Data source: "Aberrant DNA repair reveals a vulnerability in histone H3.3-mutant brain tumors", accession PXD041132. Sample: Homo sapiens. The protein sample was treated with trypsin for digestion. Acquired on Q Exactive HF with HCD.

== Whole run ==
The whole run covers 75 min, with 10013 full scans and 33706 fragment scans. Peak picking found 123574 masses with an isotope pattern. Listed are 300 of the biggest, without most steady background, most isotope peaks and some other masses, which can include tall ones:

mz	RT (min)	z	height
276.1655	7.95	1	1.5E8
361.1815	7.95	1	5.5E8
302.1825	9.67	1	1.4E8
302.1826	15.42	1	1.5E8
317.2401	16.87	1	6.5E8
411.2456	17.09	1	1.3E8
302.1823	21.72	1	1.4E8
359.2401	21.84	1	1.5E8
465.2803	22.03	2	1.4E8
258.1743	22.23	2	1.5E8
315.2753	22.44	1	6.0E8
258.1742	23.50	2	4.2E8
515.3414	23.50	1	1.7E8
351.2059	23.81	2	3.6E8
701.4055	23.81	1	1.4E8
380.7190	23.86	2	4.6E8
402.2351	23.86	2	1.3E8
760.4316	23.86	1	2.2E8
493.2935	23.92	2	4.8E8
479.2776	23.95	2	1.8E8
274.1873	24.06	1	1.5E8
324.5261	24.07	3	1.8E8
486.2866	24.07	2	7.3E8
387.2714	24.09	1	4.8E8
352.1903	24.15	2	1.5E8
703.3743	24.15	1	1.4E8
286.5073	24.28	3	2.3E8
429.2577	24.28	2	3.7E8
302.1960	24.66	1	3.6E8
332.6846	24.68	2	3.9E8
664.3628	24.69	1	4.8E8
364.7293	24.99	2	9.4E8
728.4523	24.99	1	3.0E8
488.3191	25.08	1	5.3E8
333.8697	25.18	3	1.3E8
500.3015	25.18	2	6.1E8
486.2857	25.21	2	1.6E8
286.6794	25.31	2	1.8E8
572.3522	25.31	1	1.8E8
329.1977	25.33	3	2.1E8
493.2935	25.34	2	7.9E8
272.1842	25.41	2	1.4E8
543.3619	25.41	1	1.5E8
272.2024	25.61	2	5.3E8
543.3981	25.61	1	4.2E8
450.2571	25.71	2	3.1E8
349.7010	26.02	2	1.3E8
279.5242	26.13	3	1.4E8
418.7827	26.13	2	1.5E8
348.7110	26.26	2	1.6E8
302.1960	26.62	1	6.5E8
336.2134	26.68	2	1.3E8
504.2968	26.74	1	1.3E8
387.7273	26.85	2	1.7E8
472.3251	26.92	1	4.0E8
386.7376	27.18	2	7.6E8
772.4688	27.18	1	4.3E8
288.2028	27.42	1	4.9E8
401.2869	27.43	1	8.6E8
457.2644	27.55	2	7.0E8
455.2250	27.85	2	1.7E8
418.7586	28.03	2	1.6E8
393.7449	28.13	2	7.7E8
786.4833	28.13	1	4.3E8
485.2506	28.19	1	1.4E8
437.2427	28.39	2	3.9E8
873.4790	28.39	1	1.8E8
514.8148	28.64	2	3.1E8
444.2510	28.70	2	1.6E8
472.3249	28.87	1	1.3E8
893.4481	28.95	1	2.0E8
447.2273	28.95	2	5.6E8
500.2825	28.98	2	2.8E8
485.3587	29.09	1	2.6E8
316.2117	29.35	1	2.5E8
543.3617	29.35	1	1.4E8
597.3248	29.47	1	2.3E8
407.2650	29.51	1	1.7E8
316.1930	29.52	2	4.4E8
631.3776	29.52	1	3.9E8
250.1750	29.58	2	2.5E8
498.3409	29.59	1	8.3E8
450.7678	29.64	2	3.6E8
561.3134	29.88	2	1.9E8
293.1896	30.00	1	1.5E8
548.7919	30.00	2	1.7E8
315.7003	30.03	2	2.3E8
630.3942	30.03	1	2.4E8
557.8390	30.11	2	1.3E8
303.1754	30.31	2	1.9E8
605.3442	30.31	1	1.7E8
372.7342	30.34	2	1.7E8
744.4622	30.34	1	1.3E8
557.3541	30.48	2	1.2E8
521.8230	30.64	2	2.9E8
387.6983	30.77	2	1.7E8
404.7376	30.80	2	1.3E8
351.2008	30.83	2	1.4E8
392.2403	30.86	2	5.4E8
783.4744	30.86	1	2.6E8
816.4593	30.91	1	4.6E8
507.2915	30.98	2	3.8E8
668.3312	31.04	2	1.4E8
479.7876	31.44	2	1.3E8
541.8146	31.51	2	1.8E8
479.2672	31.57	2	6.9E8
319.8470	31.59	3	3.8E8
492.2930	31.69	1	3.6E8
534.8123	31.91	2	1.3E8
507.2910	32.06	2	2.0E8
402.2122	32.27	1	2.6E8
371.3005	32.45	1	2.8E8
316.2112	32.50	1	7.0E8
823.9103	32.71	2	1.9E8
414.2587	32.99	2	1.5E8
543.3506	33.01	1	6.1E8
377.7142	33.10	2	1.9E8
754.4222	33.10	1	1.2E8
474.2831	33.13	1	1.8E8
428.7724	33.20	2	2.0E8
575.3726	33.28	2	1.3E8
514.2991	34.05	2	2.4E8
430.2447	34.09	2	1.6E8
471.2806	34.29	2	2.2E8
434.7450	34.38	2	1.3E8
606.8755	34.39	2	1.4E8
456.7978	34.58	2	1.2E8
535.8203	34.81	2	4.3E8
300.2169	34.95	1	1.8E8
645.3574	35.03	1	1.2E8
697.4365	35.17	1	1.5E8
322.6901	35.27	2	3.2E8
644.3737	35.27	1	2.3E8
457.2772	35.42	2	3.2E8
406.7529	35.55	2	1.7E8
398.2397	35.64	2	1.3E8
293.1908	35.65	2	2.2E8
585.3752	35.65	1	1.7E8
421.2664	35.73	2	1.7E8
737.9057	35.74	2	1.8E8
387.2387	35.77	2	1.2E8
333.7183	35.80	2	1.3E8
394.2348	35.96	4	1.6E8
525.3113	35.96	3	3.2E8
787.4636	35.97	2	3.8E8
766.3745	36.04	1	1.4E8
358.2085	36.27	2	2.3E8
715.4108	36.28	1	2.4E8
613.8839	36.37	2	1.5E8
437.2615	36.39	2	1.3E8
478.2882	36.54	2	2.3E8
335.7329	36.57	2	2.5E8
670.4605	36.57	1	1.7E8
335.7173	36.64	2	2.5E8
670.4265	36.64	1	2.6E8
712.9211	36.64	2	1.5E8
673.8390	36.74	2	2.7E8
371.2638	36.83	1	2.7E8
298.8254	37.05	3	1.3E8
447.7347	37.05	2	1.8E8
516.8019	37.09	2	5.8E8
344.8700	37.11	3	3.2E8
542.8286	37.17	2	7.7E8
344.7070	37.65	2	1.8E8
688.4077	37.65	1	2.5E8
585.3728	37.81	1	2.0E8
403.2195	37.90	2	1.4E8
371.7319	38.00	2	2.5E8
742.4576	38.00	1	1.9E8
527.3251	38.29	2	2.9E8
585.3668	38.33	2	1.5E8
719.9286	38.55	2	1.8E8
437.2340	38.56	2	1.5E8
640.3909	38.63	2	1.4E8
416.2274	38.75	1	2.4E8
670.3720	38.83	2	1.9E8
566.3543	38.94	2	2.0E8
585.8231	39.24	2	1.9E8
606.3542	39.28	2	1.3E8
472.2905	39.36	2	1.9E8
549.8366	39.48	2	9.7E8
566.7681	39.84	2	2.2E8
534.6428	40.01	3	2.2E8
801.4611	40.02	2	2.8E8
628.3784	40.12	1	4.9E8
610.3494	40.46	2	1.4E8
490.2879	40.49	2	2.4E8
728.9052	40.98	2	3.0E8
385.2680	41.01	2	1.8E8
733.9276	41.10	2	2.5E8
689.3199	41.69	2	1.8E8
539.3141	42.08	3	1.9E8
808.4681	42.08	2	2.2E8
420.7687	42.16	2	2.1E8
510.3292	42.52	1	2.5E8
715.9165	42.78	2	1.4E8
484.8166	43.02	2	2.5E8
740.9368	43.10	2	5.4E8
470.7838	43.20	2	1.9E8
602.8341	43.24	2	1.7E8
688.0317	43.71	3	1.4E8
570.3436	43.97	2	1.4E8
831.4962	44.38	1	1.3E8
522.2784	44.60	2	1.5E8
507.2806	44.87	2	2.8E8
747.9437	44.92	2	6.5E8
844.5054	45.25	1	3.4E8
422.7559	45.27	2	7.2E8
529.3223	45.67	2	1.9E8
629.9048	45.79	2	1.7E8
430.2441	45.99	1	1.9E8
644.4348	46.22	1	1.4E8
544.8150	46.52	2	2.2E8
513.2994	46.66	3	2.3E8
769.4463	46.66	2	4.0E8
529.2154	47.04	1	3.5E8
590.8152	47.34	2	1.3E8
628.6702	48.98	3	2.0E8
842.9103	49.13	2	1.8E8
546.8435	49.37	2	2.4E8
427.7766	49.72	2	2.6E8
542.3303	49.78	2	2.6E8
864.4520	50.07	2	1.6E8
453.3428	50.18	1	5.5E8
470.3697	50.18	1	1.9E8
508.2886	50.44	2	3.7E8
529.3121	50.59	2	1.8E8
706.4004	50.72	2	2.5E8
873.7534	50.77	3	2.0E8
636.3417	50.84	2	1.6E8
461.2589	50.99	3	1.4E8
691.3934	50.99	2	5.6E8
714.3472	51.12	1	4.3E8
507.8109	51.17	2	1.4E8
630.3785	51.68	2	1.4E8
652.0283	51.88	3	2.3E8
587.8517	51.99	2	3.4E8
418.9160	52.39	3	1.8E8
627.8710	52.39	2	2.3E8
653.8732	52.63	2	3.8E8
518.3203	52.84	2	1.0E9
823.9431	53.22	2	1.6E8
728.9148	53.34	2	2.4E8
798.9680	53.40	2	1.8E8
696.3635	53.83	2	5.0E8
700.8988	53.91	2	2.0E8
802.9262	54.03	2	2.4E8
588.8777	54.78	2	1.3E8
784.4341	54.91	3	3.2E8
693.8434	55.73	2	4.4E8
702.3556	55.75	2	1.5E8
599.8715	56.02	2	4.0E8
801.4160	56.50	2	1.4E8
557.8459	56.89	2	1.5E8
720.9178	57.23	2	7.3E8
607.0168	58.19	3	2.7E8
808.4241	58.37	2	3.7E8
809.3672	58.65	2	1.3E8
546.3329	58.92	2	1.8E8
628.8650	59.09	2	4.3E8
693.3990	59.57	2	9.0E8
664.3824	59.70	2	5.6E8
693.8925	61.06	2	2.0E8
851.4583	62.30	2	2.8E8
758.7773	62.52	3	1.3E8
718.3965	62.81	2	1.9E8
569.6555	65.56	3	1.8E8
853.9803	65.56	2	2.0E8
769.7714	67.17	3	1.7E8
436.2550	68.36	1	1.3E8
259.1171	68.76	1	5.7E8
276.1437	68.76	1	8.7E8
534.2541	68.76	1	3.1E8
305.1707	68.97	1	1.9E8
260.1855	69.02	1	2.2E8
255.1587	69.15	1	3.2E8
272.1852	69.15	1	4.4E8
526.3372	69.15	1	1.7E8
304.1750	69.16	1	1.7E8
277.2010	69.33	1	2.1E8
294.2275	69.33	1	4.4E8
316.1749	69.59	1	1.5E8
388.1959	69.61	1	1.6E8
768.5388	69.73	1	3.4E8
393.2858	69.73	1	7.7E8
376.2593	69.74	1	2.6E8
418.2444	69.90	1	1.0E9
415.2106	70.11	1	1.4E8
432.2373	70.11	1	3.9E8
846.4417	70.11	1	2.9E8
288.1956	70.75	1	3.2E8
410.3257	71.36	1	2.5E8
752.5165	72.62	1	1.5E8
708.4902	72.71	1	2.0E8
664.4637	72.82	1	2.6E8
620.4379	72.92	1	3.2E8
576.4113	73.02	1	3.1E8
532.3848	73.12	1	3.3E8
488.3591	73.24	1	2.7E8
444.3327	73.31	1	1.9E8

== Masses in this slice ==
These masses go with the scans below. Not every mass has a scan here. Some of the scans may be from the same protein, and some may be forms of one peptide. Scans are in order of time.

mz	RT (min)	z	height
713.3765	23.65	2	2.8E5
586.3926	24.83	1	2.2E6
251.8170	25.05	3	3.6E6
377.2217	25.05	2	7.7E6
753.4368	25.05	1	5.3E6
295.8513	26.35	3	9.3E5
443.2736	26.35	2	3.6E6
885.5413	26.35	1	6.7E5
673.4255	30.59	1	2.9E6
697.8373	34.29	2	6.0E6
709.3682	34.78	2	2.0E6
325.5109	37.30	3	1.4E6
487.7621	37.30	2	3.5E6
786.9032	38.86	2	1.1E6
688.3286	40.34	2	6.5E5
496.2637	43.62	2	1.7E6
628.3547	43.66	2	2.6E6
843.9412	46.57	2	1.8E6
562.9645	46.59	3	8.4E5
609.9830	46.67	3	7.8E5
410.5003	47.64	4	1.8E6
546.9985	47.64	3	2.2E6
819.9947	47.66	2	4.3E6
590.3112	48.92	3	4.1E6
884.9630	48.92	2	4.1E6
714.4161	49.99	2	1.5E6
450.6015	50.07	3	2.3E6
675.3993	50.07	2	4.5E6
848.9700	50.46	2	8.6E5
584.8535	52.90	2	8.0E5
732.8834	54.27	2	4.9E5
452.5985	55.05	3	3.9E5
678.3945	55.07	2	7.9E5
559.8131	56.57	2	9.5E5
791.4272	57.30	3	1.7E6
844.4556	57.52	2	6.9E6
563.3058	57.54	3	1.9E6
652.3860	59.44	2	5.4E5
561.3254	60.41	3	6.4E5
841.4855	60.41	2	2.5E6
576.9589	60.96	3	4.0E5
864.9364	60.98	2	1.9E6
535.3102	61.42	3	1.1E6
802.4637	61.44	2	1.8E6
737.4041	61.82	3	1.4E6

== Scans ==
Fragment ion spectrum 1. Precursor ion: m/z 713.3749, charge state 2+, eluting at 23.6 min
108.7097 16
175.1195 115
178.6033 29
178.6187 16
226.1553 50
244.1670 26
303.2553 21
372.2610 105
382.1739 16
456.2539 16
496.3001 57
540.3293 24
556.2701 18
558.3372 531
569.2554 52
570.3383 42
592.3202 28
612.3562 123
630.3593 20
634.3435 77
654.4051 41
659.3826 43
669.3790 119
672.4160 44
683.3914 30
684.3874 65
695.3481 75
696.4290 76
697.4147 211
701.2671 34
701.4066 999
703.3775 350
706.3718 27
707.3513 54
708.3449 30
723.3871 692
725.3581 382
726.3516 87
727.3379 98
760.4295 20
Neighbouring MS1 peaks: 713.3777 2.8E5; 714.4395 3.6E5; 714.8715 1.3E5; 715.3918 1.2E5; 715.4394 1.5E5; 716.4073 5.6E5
Peptide: unidentified

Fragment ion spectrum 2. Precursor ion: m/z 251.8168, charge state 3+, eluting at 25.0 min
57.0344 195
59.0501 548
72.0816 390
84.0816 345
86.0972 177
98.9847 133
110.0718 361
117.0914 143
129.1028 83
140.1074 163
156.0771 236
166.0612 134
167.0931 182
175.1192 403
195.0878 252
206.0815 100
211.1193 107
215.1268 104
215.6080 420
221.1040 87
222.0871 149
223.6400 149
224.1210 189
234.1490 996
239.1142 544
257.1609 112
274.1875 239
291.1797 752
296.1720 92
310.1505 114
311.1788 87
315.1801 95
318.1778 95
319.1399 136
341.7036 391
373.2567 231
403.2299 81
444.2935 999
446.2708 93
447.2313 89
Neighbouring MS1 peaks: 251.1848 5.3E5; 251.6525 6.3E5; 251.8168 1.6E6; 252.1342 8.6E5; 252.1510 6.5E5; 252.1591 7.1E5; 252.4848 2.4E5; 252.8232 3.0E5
Peptide: ATHAVVR (0.99)
Peaks accounted for:
72.0816	V immonium
110.0718	H immonium
175.1192	y1
257.1609	y2-NH3
274.1875	y2
291.1797	y5++
310.1505	b3
341.7036	y6++
373.2567	y3
444.2935	y4

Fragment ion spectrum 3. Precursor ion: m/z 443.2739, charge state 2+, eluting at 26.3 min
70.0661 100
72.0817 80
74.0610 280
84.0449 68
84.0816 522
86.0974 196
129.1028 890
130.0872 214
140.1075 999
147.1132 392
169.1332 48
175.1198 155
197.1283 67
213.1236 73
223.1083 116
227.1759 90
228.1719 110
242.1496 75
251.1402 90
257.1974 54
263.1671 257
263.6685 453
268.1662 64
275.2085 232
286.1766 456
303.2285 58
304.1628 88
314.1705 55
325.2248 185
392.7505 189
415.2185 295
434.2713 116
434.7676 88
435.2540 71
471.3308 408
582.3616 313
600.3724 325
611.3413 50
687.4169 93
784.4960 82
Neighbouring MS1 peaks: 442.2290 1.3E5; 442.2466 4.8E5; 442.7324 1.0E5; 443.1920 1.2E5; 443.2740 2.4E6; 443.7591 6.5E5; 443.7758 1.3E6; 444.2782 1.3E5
Peptide: TK[Propionyl]EPVKK (0.90)
Peaks accounted for:
70.0661	P immonium
72.0817	V immonium
74.0610	a1
84.0449	E-H2O immonium
84.0816	K-NH3 immonium
129.1028	y1-H2O
130.0872	y1-NH3
147.1132	y1
169.1332	internal PV-CO
197.1283	internal PV
228.1719	internal VK
257.1974	y2-H2O
268.1662	b2-H2O
275.2085	y2
286.1766	b2
314.1705	internal K[Propionyl]E
325.2248	internal PVK
392.7505	y6++
415.2185	b3
434.2713	parent-H2O++
471.3308	y4
582.3616	y5-H2O
600.3724	y5
611.3413	b5
784.4960	y6

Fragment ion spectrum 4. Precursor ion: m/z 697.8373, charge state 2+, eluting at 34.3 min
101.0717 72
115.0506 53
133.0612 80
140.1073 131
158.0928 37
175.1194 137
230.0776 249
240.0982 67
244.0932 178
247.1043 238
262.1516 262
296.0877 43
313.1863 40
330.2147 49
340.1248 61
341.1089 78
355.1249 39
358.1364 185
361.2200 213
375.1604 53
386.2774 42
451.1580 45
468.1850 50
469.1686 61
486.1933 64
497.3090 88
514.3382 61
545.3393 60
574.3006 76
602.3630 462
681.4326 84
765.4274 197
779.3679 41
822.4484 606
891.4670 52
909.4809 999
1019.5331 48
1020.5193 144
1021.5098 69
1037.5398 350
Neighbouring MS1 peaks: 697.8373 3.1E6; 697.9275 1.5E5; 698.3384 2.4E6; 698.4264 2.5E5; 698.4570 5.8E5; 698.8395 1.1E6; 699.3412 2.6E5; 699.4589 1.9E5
Peptide: GGDQQSGYGK[Propionyl]VSR (0.90)
Peaks accounted for:
101.0717	Q immonium
115.0506	b2
158.0928	y1-NH3
175.1194	y1
230.0776	b3
244.0932	internal DQ
262.1516	y2
340.1248	b4-H2O
341.1089	b4-NH3
358.1364	b4
361.2200	y3
468.1850	b5-H2O
469.1686	b5-NH3
486.1933	b5
545.3393	y4
574.3006	y10-H2O++
602.3630	y5
765.4274	y6
822.4484	y7
891.4670	y8-H2O
909.4809	y8
1019.5331	y9-H2O
1020.5193	y9-NH3
1037.5398	y9

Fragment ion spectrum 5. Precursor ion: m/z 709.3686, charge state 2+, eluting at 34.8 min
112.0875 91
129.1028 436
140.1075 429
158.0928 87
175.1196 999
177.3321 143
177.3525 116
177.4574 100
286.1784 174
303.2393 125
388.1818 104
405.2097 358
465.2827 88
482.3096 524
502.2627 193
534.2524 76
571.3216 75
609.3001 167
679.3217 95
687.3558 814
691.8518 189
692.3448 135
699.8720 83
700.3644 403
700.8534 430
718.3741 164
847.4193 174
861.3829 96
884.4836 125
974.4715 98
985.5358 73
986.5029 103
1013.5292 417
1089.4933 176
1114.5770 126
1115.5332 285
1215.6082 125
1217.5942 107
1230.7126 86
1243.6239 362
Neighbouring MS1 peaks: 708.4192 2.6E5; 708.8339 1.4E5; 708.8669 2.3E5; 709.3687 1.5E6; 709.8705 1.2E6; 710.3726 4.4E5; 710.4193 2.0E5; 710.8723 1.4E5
Peptide: TK[Propionyl]EREALETER (0.90)
Peaks accounted for:
112.0875	R-NH3 immonium
158.0928	y1-NH3
175.1196	y1
286.1784	b2
388.1818	y3-NH3
405.2097	y3
502.2627	y8++
534.2524	y4
571.3216	b4
700.3644	b5
700.8534	parent-NH3++
718.3741	y6
847.4193	y7
884.4836	b7
985.5358	a8
986.5029	y8-NH3
1013.5292	b8
1114.5770	b9
1115.5332	y9-NH3
1243.6239	b10

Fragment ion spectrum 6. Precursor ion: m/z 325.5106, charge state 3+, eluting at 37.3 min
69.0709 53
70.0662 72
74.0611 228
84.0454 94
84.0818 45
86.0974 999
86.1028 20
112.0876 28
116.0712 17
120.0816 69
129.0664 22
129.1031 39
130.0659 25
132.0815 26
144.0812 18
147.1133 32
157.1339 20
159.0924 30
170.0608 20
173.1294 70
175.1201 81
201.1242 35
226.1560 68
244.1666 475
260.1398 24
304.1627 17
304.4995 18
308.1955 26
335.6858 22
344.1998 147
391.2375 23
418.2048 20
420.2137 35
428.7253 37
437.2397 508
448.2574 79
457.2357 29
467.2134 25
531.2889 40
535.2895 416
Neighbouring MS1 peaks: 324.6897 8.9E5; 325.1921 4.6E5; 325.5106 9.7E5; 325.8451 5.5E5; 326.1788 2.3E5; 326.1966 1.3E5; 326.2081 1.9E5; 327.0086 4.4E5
Peptide: TWRLNER (0.99)
Peaks accounted for:
74.0611	a1
84.0454	E-H2O immonium
86.0974	L/I immonium
112.0876	R-NH3 immonium
159.0924	W immonium
175.1201	y1
260.1398	a2
304.1627	y2
335.6858	y5-NH3++
344.1998	y5++
418.2048	y3
428.7253	y6-NH3++
437.2397	y6++
531.2889	y4

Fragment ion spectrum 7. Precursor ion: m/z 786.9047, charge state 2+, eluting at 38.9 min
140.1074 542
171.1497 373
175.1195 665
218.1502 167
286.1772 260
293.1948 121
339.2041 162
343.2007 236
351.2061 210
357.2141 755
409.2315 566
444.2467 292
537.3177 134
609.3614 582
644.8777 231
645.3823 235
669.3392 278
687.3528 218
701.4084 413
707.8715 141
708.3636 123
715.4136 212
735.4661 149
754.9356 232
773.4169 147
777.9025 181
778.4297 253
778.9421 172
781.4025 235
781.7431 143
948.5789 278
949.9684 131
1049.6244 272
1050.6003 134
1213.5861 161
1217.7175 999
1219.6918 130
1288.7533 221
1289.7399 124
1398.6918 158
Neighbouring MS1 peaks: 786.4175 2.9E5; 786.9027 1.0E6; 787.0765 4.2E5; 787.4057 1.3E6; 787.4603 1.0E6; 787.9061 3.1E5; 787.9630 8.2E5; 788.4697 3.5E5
Peptide: SAK[Propionyl]GEEVDVARAER (0.40)
Peaks accounted for:
175.1195	y1
343.2007	b3
701.4084	y6
707.8715	y12++
777.9025	parent-H2O++
1213.5861	y11-NH3
1398.6918	b13

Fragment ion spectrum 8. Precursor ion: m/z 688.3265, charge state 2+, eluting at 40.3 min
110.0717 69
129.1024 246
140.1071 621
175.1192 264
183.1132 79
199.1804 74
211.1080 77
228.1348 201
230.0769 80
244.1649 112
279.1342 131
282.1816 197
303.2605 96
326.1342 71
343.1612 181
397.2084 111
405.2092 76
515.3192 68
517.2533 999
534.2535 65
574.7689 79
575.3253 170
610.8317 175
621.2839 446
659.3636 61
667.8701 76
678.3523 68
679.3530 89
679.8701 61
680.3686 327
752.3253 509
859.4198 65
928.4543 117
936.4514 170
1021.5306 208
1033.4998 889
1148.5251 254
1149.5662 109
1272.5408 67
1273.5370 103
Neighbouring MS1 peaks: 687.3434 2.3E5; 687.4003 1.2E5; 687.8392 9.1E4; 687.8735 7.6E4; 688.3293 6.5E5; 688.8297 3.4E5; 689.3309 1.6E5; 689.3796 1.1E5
Peptide: LNDPK[Propionyl]MSETER (0.90)
Peaks accounted for:
175.1192	y1
211.1080	b2-NH3
228.1348	b2
230.0769	internal ND
282.1816	internal PK[Propionyl]
326.1342	b3-NH3
343.1612	b3
397.2084	internal DPK[Propionyl]
405.2092	y3
517.2533	y8++
534.2535	y4
574.7689	y9++
621.2839	y5
752.3253	y6
936.4514	y7
1033.4998	y8
1148.5251	y9

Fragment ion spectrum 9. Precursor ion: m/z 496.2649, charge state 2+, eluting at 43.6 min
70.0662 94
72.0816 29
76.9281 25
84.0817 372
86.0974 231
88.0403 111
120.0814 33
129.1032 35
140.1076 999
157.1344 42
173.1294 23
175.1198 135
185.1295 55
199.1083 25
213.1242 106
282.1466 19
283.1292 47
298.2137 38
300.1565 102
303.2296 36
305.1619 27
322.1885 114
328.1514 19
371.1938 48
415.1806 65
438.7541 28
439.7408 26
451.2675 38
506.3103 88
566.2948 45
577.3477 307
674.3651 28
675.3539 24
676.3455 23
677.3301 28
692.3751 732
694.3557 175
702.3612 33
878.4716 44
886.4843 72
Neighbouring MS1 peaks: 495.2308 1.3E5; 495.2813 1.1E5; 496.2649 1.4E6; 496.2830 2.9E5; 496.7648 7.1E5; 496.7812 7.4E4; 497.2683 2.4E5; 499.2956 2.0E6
Peptide: DK[Propionyl]DAK[Propionyl]FR (0.90)
Peaks accounted for:
88.0403	a1
120.0814	F immonium
175.1198	y1
282.1466	b2-H2O
283.1292	b2-NH3
300.1565	b2
305.1619	y2-NH3
322.1885	y2
371.1938	internal K[Propionyl]DA
415.1806	b3
438.7541	y6++
506.3103	y3
577.3477	y4
674.3651	y5-H2O
675.3539	y5-NH3
692.3751	y5

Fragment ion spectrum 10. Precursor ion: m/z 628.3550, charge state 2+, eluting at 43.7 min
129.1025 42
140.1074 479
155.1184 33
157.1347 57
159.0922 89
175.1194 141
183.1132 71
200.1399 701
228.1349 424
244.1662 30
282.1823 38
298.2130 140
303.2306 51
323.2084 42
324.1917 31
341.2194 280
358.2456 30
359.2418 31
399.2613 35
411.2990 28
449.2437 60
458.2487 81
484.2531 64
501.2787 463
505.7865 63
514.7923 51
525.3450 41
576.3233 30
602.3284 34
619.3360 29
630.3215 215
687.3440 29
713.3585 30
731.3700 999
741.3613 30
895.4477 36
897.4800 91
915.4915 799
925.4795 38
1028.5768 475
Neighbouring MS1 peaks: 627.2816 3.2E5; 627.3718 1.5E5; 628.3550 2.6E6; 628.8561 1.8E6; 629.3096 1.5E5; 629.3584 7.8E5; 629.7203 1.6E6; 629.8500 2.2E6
Peptide: NLLK[Propionyl]TEPTQR (0.90)
Peaks accounted for:
175.1194	y1
200.1399	a2
228.1349	b2
298.2130	internal LK[Propionyl]
323.2084	b3-H2O
324.1917	b3-NH3
341.2194	b3
399.2613	internal LK[Propionyl]T
411.2990	internal LLK[Propionyl]
449.2437	y7-H2O++
458.2487	y7++
484.2531	y4-NH3
501.2787	y4
505.7865	y8-H2O++
514.7923	y8++
525.3450	b4
630.3215	y5
713.3585	y6-H2O
731.3700	y6
897.4800	y7-H2O
915.4915	y7
1028.5768	y8

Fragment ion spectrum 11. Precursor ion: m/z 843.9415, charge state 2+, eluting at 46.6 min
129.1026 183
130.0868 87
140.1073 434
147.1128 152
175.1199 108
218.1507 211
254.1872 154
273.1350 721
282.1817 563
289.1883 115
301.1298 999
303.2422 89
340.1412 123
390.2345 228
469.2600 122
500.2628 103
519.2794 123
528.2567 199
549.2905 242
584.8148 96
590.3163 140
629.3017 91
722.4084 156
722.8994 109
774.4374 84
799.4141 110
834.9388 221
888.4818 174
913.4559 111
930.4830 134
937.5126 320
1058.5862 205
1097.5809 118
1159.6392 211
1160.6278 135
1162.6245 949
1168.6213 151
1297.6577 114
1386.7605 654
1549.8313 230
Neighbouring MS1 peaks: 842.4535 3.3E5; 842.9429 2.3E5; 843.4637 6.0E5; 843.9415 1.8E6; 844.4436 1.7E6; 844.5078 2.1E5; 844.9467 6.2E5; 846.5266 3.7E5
Peptide: HYGGLTGLNK[Propionyl]AETAAK (0.90)
Peaks accounted for:
129.1026	y1-H2O
130.0868	y1-NH3
147.1128	y1
218.1507	y2
273.1350	a2
289.1883	y3
301.1298	b2
340.1412	b3-H2O
390.2345	y4
500.2628	a5
519.2794	y5
528.2567	b5
549.2905	b10++
584.8148	b11++
590.3163	y6
629.3017	b6
774.4374	y7
799.4141	b8
834.9388	parent-H2O++
888.4818	y8
913.4559	b9
1058.5862	y10
1097.5809	b10
1159.6392	y11
1168.6213	b11
1297.6577	b12
1386.7605	y14
1549.8313	y15

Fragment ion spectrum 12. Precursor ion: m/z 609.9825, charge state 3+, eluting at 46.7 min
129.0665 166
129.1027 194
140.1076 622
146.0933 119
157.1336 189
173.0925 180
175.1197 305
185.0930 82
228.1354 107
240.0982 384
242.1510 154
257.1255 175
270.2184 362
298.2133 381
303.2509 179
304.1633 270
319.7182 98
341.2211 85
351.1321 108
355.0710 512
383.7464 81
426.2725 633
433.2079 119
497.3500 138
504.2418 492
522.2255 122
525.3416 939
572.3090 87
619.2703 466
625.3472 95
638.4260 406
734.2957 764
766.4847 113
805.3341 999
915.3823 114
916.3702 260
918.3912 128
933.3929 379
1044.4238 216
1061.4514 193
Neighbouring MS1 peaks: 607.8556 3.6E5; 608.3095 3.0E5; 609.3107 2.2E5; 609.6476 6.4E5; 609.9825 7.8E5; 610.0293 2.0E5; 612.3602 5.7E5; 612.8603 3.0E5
Peptide: K[Propionyl]IQVLQQQADDAEER isolated at M+1 (0.60); alternatively [Propionyl]-KIQVLQQQADDAEER isolated at M+1 (0.15)
These differ only in where the modification sits.
Peaks accounted for, taking the likeliest candidate:
157.1336	a1
175.1197	y1
228.1354	internal QV
242.1510	internal IQ
257.1255	internal QQ
270.2184	a2
298.2133	b2
304.1633	y2
319.7182	b5++
341.2211	internal IQV
383.7464	b6++
426.2725	b3
433.2079	y3
497.3500	a4
504.2418	y4
522.2255	y9-H2O++
525.3416	b4
619.2703	y5
638.4260	b5
734.2957	y6
766.4847	b6
805.3341	y7
915.3823	y8-H2O
916.3702	y8-NH3
933.3929	y8
1044.4238	y9-NH3
1061.4514	y9

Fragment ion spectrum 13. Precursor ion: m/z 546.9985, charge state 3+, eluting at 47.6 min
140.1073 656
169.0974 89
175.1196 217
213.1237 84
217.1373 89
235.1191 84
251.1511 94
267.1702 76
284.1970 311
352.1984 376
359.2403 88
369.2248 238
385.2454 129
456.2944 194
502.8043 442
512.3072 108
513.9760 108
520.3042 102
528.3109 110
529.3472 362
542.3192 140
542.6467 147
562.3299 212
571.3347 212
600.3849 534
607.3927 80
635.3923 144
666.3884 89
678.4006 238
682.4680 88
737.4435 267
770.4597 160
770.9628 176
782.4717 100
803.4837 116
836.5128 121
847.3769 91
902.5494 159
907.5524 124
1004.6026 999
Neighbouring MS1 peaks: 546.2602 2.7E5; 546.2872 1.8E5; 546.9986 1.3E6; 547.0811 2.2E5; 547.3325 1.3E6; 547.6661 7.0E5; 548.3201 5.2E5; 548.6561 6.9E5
Peptide: VK[Propionyl]TLHPAVHAGILAR (0.90)
Peaks accounted for:
169.0974	internal PA
175.1196	y1
235.1191	internal HP
251.1511	internal LH
267.1702	b2-NH3
284.1970	b2
352.1984	internal TLH
359.2403	y3
369.2248	y7++
385.2454	b3
502.8043	y10++
513.9760	y14+++
520.3042	b9++
529.3472	y5
571.3347	y11++
600.3849	y6
607.3927	a5
635.3923	b5
678.4006	y13++
737.4435	y7
770.4597	y14++
770.9628	y14++ isotope
803.4837	b7
836.5128	y8
902.5494	b8
907.5524	y9
1004.6026	y10

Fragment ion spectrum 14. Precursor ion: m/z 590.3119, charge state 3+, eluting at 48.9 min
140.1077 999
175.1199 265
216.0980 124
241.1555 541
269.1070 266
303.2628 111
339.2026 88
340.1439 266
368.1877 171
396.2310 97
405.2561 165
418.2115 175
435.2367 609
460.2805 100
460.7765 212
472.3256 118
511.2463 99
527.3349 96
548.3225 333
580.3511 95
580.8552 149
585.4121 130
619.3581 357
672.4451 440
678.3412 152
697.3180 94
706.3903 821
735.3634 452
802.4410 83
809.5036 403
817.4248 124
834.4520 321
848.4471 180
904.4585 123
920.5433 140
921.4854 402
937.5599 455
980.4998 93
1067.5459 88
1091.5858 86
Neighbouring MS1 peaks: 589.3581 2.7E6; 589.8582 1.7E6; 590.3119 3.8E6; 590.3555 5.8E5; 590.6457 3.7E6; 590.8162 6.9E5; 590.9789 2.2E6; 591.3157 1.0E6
Peptide: MHAPGK[Propionyl]GLSQSALPYR (0.90)
Peaks accounted for:
175.1199	y1
216.0980	internal SQ
269.1070	b2
339.2026	internal PGK[Propionyl]
340.1439	b3
368.1877	b7++
418.2115	y3-NH3
435.2367	y3
548.3225	y4
619.3581	y5
678.3412	b6
706.3903	y6
735.3634	b7
817.4248	y7-NH3
834.4520	y7
848.4471	b8
904.4585	y8-NH3
921.4854	y8
1091.5858	y10

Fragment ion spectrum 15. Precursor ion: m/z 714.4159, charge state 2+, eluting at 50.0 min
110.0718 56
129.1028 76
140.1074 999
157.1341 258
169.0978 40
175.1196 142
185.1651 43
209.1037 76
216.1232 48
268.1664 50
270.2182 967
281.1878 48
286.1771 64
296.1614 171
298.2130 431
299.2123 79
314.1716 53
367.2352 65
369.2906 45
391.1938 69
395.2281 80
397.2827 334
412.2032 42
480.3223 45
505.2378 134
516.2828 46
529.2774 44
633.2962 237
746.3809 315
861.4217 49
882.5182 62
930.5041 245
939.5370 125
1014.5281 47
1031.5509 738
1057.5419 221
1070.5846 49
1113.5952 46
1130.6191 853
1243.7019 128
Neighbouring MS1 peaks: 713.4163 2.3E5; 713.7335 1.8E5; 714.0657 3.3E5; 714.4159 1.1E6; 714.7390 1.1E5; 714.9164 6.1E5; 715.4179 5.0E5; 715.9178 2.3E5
Peptide: K[Propionyl]LVTK[Propionyl]LQNSER (0.85)
Peaks accounted for:
157.1341	a1
175.1196	y1
268.1664	internal TK[Propionyl]-H2O
270.2182	a2
281.1878	b2-NH3
286.1771	internal TK[Propionyl]
298.2130	b2
369.2906	a3
391.1938	y3
397.2827	b3
480.3223	b4-H2O
505.2378	y4
516.2828	y8++
633.2962	y5
746.3809	y6
930.5041	y7
1014.5281	y8-NH3
1031.5509	y8
1113.5952	y9-NH3
1130.6191	y9
1243.7019	y10

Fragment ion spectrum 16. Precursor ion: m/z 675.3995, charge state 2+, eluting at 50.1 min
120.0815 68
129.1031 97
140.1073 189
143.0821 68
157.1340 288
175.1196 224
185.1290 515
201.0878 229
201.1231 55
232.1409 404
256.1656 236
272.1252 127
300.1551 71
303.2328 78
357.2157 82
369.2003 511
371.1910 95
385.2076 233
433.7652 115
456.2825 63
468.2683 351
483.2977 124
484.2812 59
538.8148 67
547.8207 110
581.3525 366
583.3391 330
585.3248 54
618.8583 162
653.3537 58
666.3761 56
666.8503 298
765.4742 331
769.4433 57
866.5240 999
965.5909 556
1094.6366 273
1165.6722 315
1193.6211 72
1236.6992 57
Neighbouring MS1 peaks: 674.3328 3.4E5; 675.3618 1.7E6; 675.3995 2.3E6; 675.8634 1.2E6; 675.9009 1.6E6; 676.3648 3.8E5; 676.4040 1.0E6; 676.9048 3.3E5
Peptide: LAAEVTK[Propionyl]LVHGR (0.90)
Peaks accounted for:
143.0821	internal AA
157.1340	a2
175.1196	y1
185.1290	b2
201.0878	internal AE
201.1231	internal VT
232.1409	y2
256.1656	b3
272.1252	internal AAE
300.1551	internal AEV
357.2157	a4
369.2003	y3
371.1910	internal AAEV
385.2076	b4
433.7652	y7++
456.2825	a5
468.2683	y4
483.2977	y8++
484.2812	b5
538.8148	y9-H2O++
547.8207	y9++
581.3525	y5
583.3391	y10++
585.3248	b6
618.8583	y11++
765.4742	y6
769.4433	b7
866.5240	y7
965.5909	y8
1094.6366	y9
1165.6722	y10
1236.6992	y11

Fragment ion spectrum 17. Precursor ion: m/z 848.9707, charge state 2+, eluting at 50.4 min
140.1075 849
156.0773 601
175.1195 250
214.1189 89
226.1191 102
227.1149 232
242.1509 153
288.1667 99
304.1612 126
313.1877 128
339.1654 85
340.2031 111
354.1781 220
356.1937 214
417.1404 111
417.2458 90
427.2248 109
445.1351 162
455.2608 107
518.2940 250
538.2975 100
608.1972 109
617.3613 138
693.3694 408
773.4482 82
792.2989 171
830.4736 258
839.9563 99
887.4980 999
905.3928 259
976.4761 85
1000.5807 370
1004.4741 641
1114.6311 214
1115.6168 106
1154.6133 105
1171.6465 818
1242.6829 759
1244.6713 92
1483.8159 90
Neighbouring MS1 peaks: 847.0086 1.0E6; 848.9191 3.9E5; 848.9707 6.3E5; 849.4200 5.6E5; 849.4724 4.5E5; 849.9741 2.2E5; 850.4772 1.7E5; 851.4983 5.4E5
Peptide: VNGK[Propionyl]AGNLGGGVVTIER (0.90)
Peaks accounted for:
175.1195	y1
214.1189	b2
242.1509	internal GK[Propionyl]
304.1612	y2
313.1877	internal GK[Propionyl]A
356.1937	internal NGK[Propionyl]
417.2458	y3
455.2608	b4
518.2940	y4
617.3613	y5
773.4482	y7
830.4736	y8
887.4980	y9
1000.5807	y10
1114.6311	y11
1154.6133	y12-NH3
1171.6465	y12
1242.6829	y13
1483.8159	y15

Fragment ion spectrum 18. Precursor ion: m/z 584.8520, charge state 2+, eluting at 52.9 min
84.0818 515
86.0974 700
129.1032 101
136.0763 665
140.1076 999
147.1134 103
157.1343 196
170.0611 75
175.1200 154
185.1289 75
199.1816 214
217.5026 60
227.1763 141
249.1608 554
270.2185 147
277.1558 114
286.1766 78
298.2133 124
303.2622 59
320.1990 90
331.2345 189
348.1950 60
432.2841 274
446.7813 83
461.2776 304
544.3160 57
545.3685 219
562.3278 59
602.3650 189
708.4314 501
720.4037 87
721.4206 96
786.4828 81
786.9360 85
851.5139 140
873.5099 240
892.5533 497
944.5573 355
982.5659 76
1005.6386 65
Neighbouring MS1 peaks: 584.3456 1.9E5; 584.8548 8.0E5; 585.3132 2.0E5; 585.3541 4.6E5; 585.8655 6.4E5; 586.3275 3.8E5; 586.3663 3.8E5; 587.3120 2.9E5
Peptide: YLK[Propionyl]YLTK[Propionyl]K (0.90)
Peaks accounted for:
84.0818	K-NH3 immonium
86.0974	L/I immonium
129.1032	y1-H2O
136.0763	Y immonium
147.1134	y1
249.1608	a2
270.2185	internal LK[Propionyl]-CO
277.1558	b2
286.1766	internal TK[Propionyl]
298.2133	internal LK[Propionyl]
320.1990	internal K[Propionyl]Y-CO
331.2345	y2
348.1950	internal K[Propionyl]Y
432.2841	y3
446.7813	y6++
461.2776	b3
545.3685	y4
562.3278	internal K[Propionyl]YLT
708.4314	y5
720.4037	b5-NH3
892.5533	y6
1005.6386	y7

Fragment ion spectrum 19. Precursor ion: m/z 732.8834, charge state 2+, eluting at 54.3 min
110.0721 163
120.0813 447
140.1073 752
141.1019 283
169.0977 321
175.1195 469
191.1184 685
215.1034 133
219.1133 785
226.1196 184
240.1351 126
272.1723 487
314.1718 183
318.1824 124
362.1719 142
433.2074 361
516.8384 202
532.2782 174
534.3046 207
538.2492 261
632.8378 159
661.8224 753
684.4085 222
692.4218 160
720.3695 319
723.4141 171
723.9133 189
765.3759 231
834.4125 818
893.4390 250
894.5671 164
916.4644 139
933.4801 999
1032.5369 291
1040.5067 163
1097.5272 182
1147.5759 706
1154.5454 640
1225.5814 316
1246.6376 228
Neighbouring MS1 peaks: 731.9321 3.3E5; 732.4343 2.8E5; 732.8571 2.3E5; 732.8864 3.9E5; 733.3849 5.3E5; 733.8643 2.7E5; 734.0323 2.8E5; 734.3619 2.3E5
Peptide: AFVDVVNGEYVPR (0.90)
Peaks accounted for:
120.0813	F immonium
175.1195	y1
191.1184	a2
215.1034	internal VD
219.1133	b2
272.1723	y2
314.1718	internal VDV
318.1824	b3
362.1719	internal FVD
433.2074	b4
532.2782	b5
534.3046	y4
720.3695	y6
834.4125	y7
933.4801	y8
1147.5759	y10
1246.6376	y11

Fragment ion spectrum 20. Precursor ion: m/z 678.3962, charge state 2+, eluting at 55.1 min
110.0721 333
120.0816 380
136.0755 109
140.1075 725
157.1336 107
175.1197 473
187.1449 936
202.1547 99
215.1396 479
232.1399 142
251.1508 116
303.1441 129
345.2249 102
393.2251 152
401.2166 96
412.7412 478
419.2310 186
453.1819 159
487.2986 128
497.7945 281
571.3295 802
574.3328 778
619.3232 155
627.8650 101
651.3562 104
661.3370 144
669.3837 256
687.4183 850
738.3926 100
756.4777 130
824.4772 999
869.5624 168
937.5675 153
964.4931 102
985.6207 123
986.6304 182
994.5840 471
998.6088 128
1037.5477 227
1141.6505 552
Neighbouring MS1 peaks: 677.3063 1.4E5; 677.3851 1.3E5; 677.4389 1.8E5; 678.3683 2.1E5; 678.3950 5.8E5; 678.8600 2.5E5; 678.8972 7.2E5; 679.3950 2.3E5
Peptide: TLFGLHLSQK[Propionyl]R (0.90)
Peaks accounted for:
110.0721	H immonium
120.0816	F immonium
175.1197	y1
187.1449	a2
215.1396	b2
251.1508	internal LH
401.2166	b4-H2O
412.7412	y6++
419.2310	b4
487.2986	y3
497.7945	y8++
571.3295	y9++
574.3328	y4
687.4183	y5
824.4772	y6
937.5675	y7
994.5840	y8
1141.6505	y9

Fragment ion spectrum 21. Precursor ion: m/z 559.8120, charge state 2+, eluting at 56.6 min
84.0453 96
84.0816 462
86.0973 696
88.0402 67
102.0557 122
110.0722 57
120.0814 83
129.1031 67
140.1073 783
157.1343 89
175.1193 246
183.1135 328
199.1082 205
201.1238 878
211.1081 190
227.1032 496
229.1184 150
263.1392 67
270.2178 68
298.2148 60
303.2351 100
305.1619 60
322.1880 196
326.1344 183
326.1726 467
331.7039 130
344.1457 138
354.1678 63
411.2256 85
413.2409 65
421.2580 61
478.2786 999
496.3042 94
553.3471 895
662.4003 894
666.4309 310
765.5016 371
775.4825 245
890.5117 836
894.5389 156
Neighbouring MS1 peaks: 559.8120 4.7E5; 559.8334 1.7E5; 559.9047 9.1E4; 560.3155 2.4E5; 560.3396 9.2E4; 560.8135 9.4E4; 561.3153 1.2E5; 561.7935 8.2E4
Peptide: EVDIK[Propionyl]GVFR (0.90)
Peaks accounted for:
84.0453	E-H2O immonium
86.0973	L/I immonium
88.0402	D immonium
102.0557	a1
120.0814	F immonium
175.1193	y1
201.1238	a2
211.1081	b2-H2O
229.1184	b2
270.2178	internal IK[Propionyl]-CO
298.2148	internal IK[Propionyl]
305.1619	y2-NH3
322.1880	y2
326.1344	b3-H2O
331.7039	y5++
344.1457	b3
413.2409	internal DIK[Propionyl]
421.2580	y3
478.2786	y4
662.4003	y5
775.4825	y6
890.5117	y7

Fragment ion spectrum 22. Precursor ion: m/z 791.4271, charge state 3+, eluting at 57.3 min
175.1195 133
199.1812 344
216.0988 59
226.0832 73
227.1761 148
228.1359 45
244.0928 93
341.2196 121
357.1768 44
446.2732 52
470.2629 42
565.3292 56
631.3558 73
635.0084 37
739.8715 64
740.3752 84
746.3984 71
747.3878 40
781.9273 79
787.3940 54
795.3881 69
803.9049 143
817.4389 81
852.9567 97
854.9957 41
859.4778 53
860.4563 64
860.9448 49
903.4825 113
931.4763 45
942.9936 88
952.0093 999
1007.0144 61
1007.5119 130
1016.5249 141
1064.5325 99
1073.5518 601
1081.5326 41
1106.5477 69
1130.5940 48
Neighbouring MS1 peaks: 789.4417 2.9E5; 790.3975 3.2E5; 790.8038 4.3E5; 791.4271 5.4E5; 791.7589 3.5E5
Peptide: IINEPTAAAIAYGLDRTGK[Propionyl]GER (0.35)
Peaks accounted for:
175.1195	y1
199.1812	a2
216.0988	internal NE-CO
226.0832	internal NE-H2O
227.1761	b2
228.1359	internal IN
244.0928	internal NE
341.2196	b3
357.1768	internal INE
470.2629	b4
746.3984	y13++
781.9273	y14++
817.4389	y15++
852.9567	y16++
859.4778	y7
903.4825	y17++
952.0093	y18++
1016.5249	y19++
1073.5518	y20++

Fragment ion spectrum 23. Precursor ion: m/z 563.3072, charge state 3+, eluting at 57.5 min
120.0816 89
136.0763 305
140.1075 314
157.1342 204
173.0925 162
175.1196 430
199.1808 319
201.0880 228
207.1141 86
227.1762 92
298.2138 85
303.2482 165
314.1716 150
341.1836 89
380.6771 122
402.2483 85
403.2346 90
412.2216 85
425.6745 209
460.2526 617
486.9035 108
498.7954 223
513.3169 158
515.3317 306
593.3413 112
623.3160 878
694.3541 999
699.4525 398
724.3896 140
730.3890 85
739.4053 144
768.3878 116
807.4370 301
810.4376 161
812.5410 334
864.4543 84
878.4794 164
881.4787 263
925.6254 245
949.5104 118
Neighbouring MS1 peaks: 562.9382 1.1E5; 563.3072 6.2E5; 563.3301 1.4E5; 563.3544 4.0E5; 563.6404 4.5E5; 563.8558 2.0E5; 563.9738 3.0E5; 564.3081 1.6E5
Peptide: IINEPTAAAIAYGLDR (0.99)
Peaks accounted for:
136.0763	Y immonium
173.0925	internal TA
175.1196	y1
199.1808	a2
227.1762	b2
341.1836	internal PTAA
403.2346	y3
412.2216	internal PTAAA
460.2526	y4
623.3160	y5
694.3541	y6
739.4053	b7
807.4370	y7
810.4376	b8
864.4543	b9-NH3
878.4794	y8
881.4787	b9
949.5104	y9

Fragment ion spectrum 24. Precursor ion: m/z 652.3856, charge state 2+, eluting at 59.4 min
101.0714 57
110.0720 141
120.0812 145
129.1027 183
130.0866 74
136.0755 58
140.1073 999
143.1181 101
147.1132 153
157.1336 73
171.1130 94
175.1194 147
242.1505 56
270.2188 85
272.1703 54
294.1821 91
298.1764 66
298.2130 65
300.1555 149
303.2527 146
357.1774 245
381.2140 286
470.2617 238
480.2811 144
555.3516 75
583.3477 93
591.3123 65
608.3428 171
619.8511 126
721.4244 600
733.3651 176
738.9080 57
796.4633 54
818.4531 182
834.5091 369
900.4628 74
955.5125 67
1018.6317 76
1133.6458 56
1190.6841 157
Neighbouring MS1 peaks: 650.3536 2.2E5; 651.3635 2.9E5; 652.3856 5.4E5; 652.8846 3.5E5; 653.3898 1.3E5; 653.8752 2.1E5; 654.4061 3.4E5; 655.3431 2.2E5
Peptide: LGDK[Propionyl]ILQVSFK (0.90)
Peaks accounted for:
101.0714	Q immonium
120.0812	F immonium
129.1027	y1-H2O
130.0866	y1-NH3
143.1181	a2
147.1132	y1
171.1130	b2
242.1505	internal LQ
270.2188	internal K[Propionyl]I-CO
294.1821	y2
298.2130	internal K[Propionyl]I
300.1555	internal DK[Propionyl]
357.1774	internal GDK[Propionyl]
381.2140	y3
470.2617	b4
480.2811	y4
555.3516	a5
583.3477	b5
591.3123	y5-NH3
608.3428	y5
721.4244	y6
834.5091	y7
1018.6317	y8
1190.6841	y10

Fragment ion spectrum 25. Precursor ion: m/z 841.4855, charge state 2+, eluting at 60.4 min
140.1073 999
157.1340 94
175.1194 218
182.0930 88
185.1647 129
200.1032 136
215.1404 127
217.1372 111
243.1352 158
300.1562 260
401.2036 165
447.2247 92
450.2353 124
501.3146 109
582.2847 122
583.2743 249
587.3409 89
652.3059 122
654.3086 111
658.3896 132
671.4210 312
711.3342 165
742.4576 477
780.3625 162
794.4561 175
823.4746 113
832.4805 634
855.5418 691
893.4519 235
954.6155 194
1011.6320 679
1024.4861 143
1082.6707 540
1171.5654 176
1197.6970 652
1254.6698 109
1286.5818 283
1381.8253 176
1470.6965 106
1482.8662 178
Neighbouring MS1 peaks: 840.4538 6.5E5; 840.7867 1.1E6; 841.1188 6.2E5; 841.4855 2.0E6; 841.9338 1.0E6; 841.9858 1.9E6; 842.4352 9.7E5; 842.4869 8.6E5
Peptide: QATK[Propionyl]DAGVIAGLNVLR (0.90)
Peaks accounted for:
175.1194	y1
182.0930	b2-H2O
200.1032	b2
300.1562	internal K[Propionyl]D
401.2036	internal TK[Propionyl]D
501.3146	y4
582.2847	b5-H2O
583.2743	b5-NH3
654.3086	b6-NH3
671.4210	y6
711.3342	b7-NH3
742.4576	y7
832.4805	parent-H2O++
855.5418	y8
954.6155	y9
1011.6320	y10
1082.6707	y11
1197.6970	y12
1381.8253	y13
1482.8662	y14

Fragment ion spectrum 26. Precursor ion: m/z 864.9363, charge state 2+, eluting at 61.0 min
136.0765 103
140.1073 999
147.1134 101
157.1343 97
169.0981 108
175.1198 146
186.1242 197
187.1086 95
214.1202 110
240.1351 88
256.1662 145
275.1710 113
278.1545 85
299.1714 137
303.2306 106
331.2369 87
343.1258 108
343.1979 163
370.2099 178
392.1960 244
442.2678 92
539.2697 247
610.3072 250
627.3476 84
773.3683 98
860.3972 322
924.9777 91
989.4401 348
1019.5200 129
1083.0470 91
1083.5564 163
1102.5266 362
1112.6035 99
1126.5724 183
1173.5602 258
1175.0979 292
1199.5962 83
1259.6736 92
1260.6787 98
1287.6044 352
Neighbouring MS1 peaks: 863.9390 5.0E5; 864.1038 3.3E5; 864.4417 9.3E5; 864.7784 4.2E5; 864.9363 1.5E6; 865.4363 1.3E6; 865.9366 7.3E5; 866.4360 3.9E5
Peptide: VSAK[Propionyl]NALESYAFNMK (0.90)
Peaks accounted for:
136.0765	Y immonium
147.1134	y1
169.0981	b2-H2O
187.1086	b2
240.1351	b3-H2O
256.1662	internal AK[Propionyl]
278.1545	y2
299.1714	internal K[Propionyl]N
343.1979	internal SAK[Propionyl]
370.2099	internal AK[Propionyl]N
392.1960	y3
442.2678	b4
539.2697	y4
610.3072	y5
627.3476	b6
773.3683	y6
860.3972	y7
989.4401	y8
1102.5266	y9
1173.5602	y10
1287.6044	y11

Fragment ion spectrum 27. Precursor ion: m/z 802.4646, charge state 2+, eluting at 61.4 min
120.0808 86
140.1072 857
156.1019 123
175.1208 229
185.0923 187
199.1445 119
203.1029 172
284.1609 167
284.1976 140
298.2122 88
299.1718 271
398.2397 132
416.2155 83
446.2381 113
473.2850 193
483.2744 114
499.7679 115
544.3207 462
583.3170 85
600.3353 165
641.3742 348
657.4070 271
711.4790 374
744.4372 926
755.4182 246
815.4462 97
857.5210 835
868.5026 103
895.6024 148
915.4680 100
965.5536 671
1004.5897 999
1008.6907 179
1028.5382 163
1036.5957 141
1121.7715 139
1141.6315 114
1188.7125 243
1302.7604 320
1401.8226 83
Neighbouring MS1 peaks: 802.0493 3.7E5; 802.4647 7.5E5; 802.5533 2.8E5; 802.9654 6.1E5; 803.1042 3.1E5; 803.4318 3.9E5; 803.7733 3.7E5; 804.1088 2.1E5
Peptide: TTVNK[Propionyl]FLSLANK[Propionyl]R (0.90)
Peaks accounted for:
120.0808	F immonium
175.1208	y1
185.0923	b2-H2O
203.1029	b2
284.1609	b3-H2O
299.1718	internal NK[Propionyl]
398.2397	internal VNK[Propionyl]
416.2155	b4
446.2381	internal NK[Propionyl]F
473.2850	y3
544.3207	y4
600.3353	b5
657.4070	y5
744.4372	y6
857.5210	y7
1004.5897	y8
1188.7125	y9
1302.7604	y10
1401.8226	y11

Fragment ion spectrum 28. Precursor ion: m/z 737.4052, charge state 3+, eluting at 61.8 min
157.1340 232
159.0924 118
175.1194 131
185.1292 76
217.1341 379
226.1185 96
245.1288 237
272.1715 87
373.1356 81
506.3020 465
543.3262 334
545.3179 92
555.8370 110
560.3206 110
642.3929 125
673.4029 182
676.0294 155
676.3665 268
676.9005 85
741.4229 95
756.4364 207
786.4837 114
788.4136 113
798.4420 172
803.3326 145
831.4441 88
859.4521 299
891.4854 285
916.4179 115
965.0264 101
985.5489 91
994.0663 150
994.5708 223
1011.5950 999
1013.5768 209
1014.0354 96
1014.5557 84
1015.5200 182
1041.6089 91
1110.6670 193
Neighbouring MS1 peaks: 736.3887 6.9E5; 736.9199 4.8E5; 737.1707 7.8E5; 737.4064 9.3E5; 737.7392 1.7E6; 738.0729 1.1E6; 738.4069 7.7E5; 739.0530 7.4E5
Peptide: ALPFWNEEIVPQIKEGK[Propionyl]R (0.45); alternatively ALPFWNEEIVPQIK[Propionyl]EGKR (0.40)
These differ only in where the modification sits.
Peaks accounted for, taking the likeliest candidate:
157.1340	a2
159.0924	W immonium
175.1194	y1
185.1292	b2
217.1341	internal PF-CO
226.1185	internal PQ
245.1288	internal PF
373.1356	internal NEE
506.3020	y8++
555.8370	y9++
673.4029	y5
676.0294	y16+++
676.3665	y16+++ isotope
676.9005	y11++
741.4229	y12++
786.4837	y6
798.4420	y13++
891.4854	y14++
965.0264	y15++
994.5708	y8-NH3
1011.5950	y8
1110.6670	y9

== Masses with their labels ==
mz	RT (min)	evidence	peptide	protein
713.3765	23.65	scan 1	unassigned	-
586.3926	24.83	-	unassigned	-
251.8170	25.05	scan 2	ATHAVVR	DDAH1
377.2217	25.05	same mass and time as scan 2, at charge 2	ATHAVVR	DDAH1
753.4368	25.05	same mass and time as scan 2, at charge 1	ATHAVVR	DDAH1
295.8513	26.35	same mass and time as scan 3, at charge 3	TK[Propionyl]EPVKK	HNRNPD
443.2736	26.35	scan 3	TK[Propionyl]EPVKK	HNRNPD
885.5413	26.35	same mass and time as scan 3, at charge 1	TK[Propionyl]EPVKK	HNRNPD
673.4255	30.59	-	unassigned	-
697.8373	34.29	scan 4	GGDQQSGYGK[Propionyl]VSR	a variant or close relative of HNRNPD
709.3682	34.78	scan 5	TK[Propionyl]EREALETER	YARS2
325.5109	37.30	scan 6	TWRLNER	PGAM1 (or a close relative)
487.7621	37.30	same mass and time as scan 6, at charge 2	TWRLNER	PGAM1 (or a close relative)
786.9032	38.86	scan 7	SAK[Propionyl]GEEVDVARAER (only a guess)	DDAH1, if the peptide is right
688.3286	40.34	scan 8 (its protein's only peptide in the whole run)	LNDPK[Propionyl]MSETER	KCMF1 (rests on one peptide)
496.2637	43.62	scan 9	DK[Propionyl]DAK[Propionyl]FR	RPS13
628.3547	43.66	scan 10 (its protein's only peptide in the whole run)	NLLK[Propionyl]TEPTQR	MAPKAPK2 (rests on one peptide)
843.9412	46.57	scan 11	HYGGLTGLNK[Propionyl]AETAAK	PGAM1 (or a close relative)
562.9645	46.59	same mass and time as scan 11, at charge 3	HYGGLTGLNK[Propionyl]AETAAK	PGAM1 (or a close relative)
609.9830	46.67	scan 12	K[Propionyl]IQVLQQQADDAEER isolated at M+1 (uncertain)	TPM3 (or a close relative), if the peptide is right
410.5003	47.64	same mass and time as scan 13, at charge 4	VK[Propionyl]TLHPAVHAGILAR	ATIC
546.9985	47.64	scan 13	VK[Propionyl]TLHPAVHAGILAR	ATIC
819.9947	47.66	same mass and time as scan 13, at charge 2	VK[Propionyl]TLHPAVHAGILAR	ATIC
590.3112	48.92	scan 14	MHAPGK[Propionyl]GLSQSALPYR	RPS13
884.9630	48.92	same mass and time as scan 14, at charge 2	MHAPGK[Propionyl]GLSQSALPYR	RPS13
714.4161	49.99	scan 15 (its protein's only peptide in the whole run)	K[Propionyl]LVTK[Propionyl]LQNSER	NUPR1 (rests on one peptide)
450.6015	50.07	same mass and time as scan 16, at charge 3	LAAEVTK[Propionyl]LVHGR	YARS2
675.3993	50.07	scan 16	LAAEVTK[Propionyl]LVHGR	YARS2
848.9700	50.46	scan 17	VNGK[Propionyl]AGNLGGGVVTIER	RPL22
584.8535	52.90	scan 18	YLK[Propionyl]YLTK[Propionyl]K	RPL22 (or a close relative)
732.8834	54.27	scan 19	AFVDVVNGEYVPR	URI1
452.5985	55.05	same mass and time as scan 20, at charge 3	TLFGLHLSQK[Propionyl]R	ATIC
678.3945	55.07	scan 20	TLFGLHLSQK[Propionyl]R	ATIC
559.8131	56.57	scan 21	EVDIK[Propionyl]GVFR	SORD
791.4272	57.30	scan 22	IINEPTAAAIAYGLDRTGK[Propionyl]GER (only a guess)	HSPA1A, if the peptide is right
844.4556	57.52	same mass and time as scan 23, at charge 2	IINEPTAAAIAYGLDR	HSPA1A (or a close relative)
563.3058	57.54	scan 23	IINEPTAAAIAYGLDR	HSPA1A (or a close relative)
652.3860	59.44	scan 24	LGDK[Propionyl]ILQVSFK	ELAVL1
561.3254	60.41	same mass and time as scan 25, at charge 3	QATK[Propionyl]DAGVIAGLNVLR	HSPA1A (or a close relative)
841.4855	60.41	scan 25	QATK[Propionyl]DAGVIAGLNVLR	HSPA1A (or a close relative)
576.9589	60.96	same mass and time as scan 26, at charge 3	VSAK[Propionyl]NALESYAFNMK	HSPA1A
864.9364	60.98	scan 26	VSAK[Propionyl]NALESYAFNMK	HSPA1A
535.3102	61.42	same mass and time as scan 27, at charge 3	TTVNK[Propionyl]FLSLANK[Propionyl]R	NOL7
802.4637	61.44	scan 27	TTVNK[Propionyl]FLSLANK[Propionyl]R	NOL7
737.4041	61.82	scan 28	ALPFWNEEIVPQIKEGK[Propionyl]R (site uncertain)	PGAM1 (or a close relative)

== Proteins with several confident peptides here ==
- Scans 3 and 4: 2 peptides of Heterogeneous nuclear ribonucleoprotein D0 (HNRNPD, Q14103) or of its close relatives.
- Scans 5 and 16: 2 peptides of Tyrosine--tRNA ligase, mitochondrial (YARS2, Q9Y2Z4). These scans cover residues 126-136 and 349-360 of its 477 residues.
- Scans 6, 11 and 28: 3 peptides of Phosphoglycerate mutase 1 (PGAM1, P18669). These scans cover residues 84-106 and 163-180 of its 254 residues. Each could also come from a close relative.
- Scans 9 and 14: 2 peptides of Small ribosomal subunit protein uS15 (RPS13, P62277). These scans cover residues 4-19 and 108-114 of its 151 residues.
- Scans 13 and 20: 2 peptides of Bifunctional purine biosynthesis protein ATIC (ATIC, P31939). These scans cover residues 65-79 and 380-390 of its 592 residues.
- Scans 17 and 18: 2 peptides of Large ribosomal subunit protein eL22 (RPL22, P35268). These scans cover residues 49-65 and 82-89 of its 128 residues. 1 of the peptides could also come from a close relative.
- Scans 23, 25 and 26: 3 peptides of Heat shock 70 kDa protein 1A (HSPA1A, P0DMV8). These scans cover residues 156-187 and 536-550 of its 641 residues. 2 of the peptides could also come from a close relative. Scan 22 may belong here too.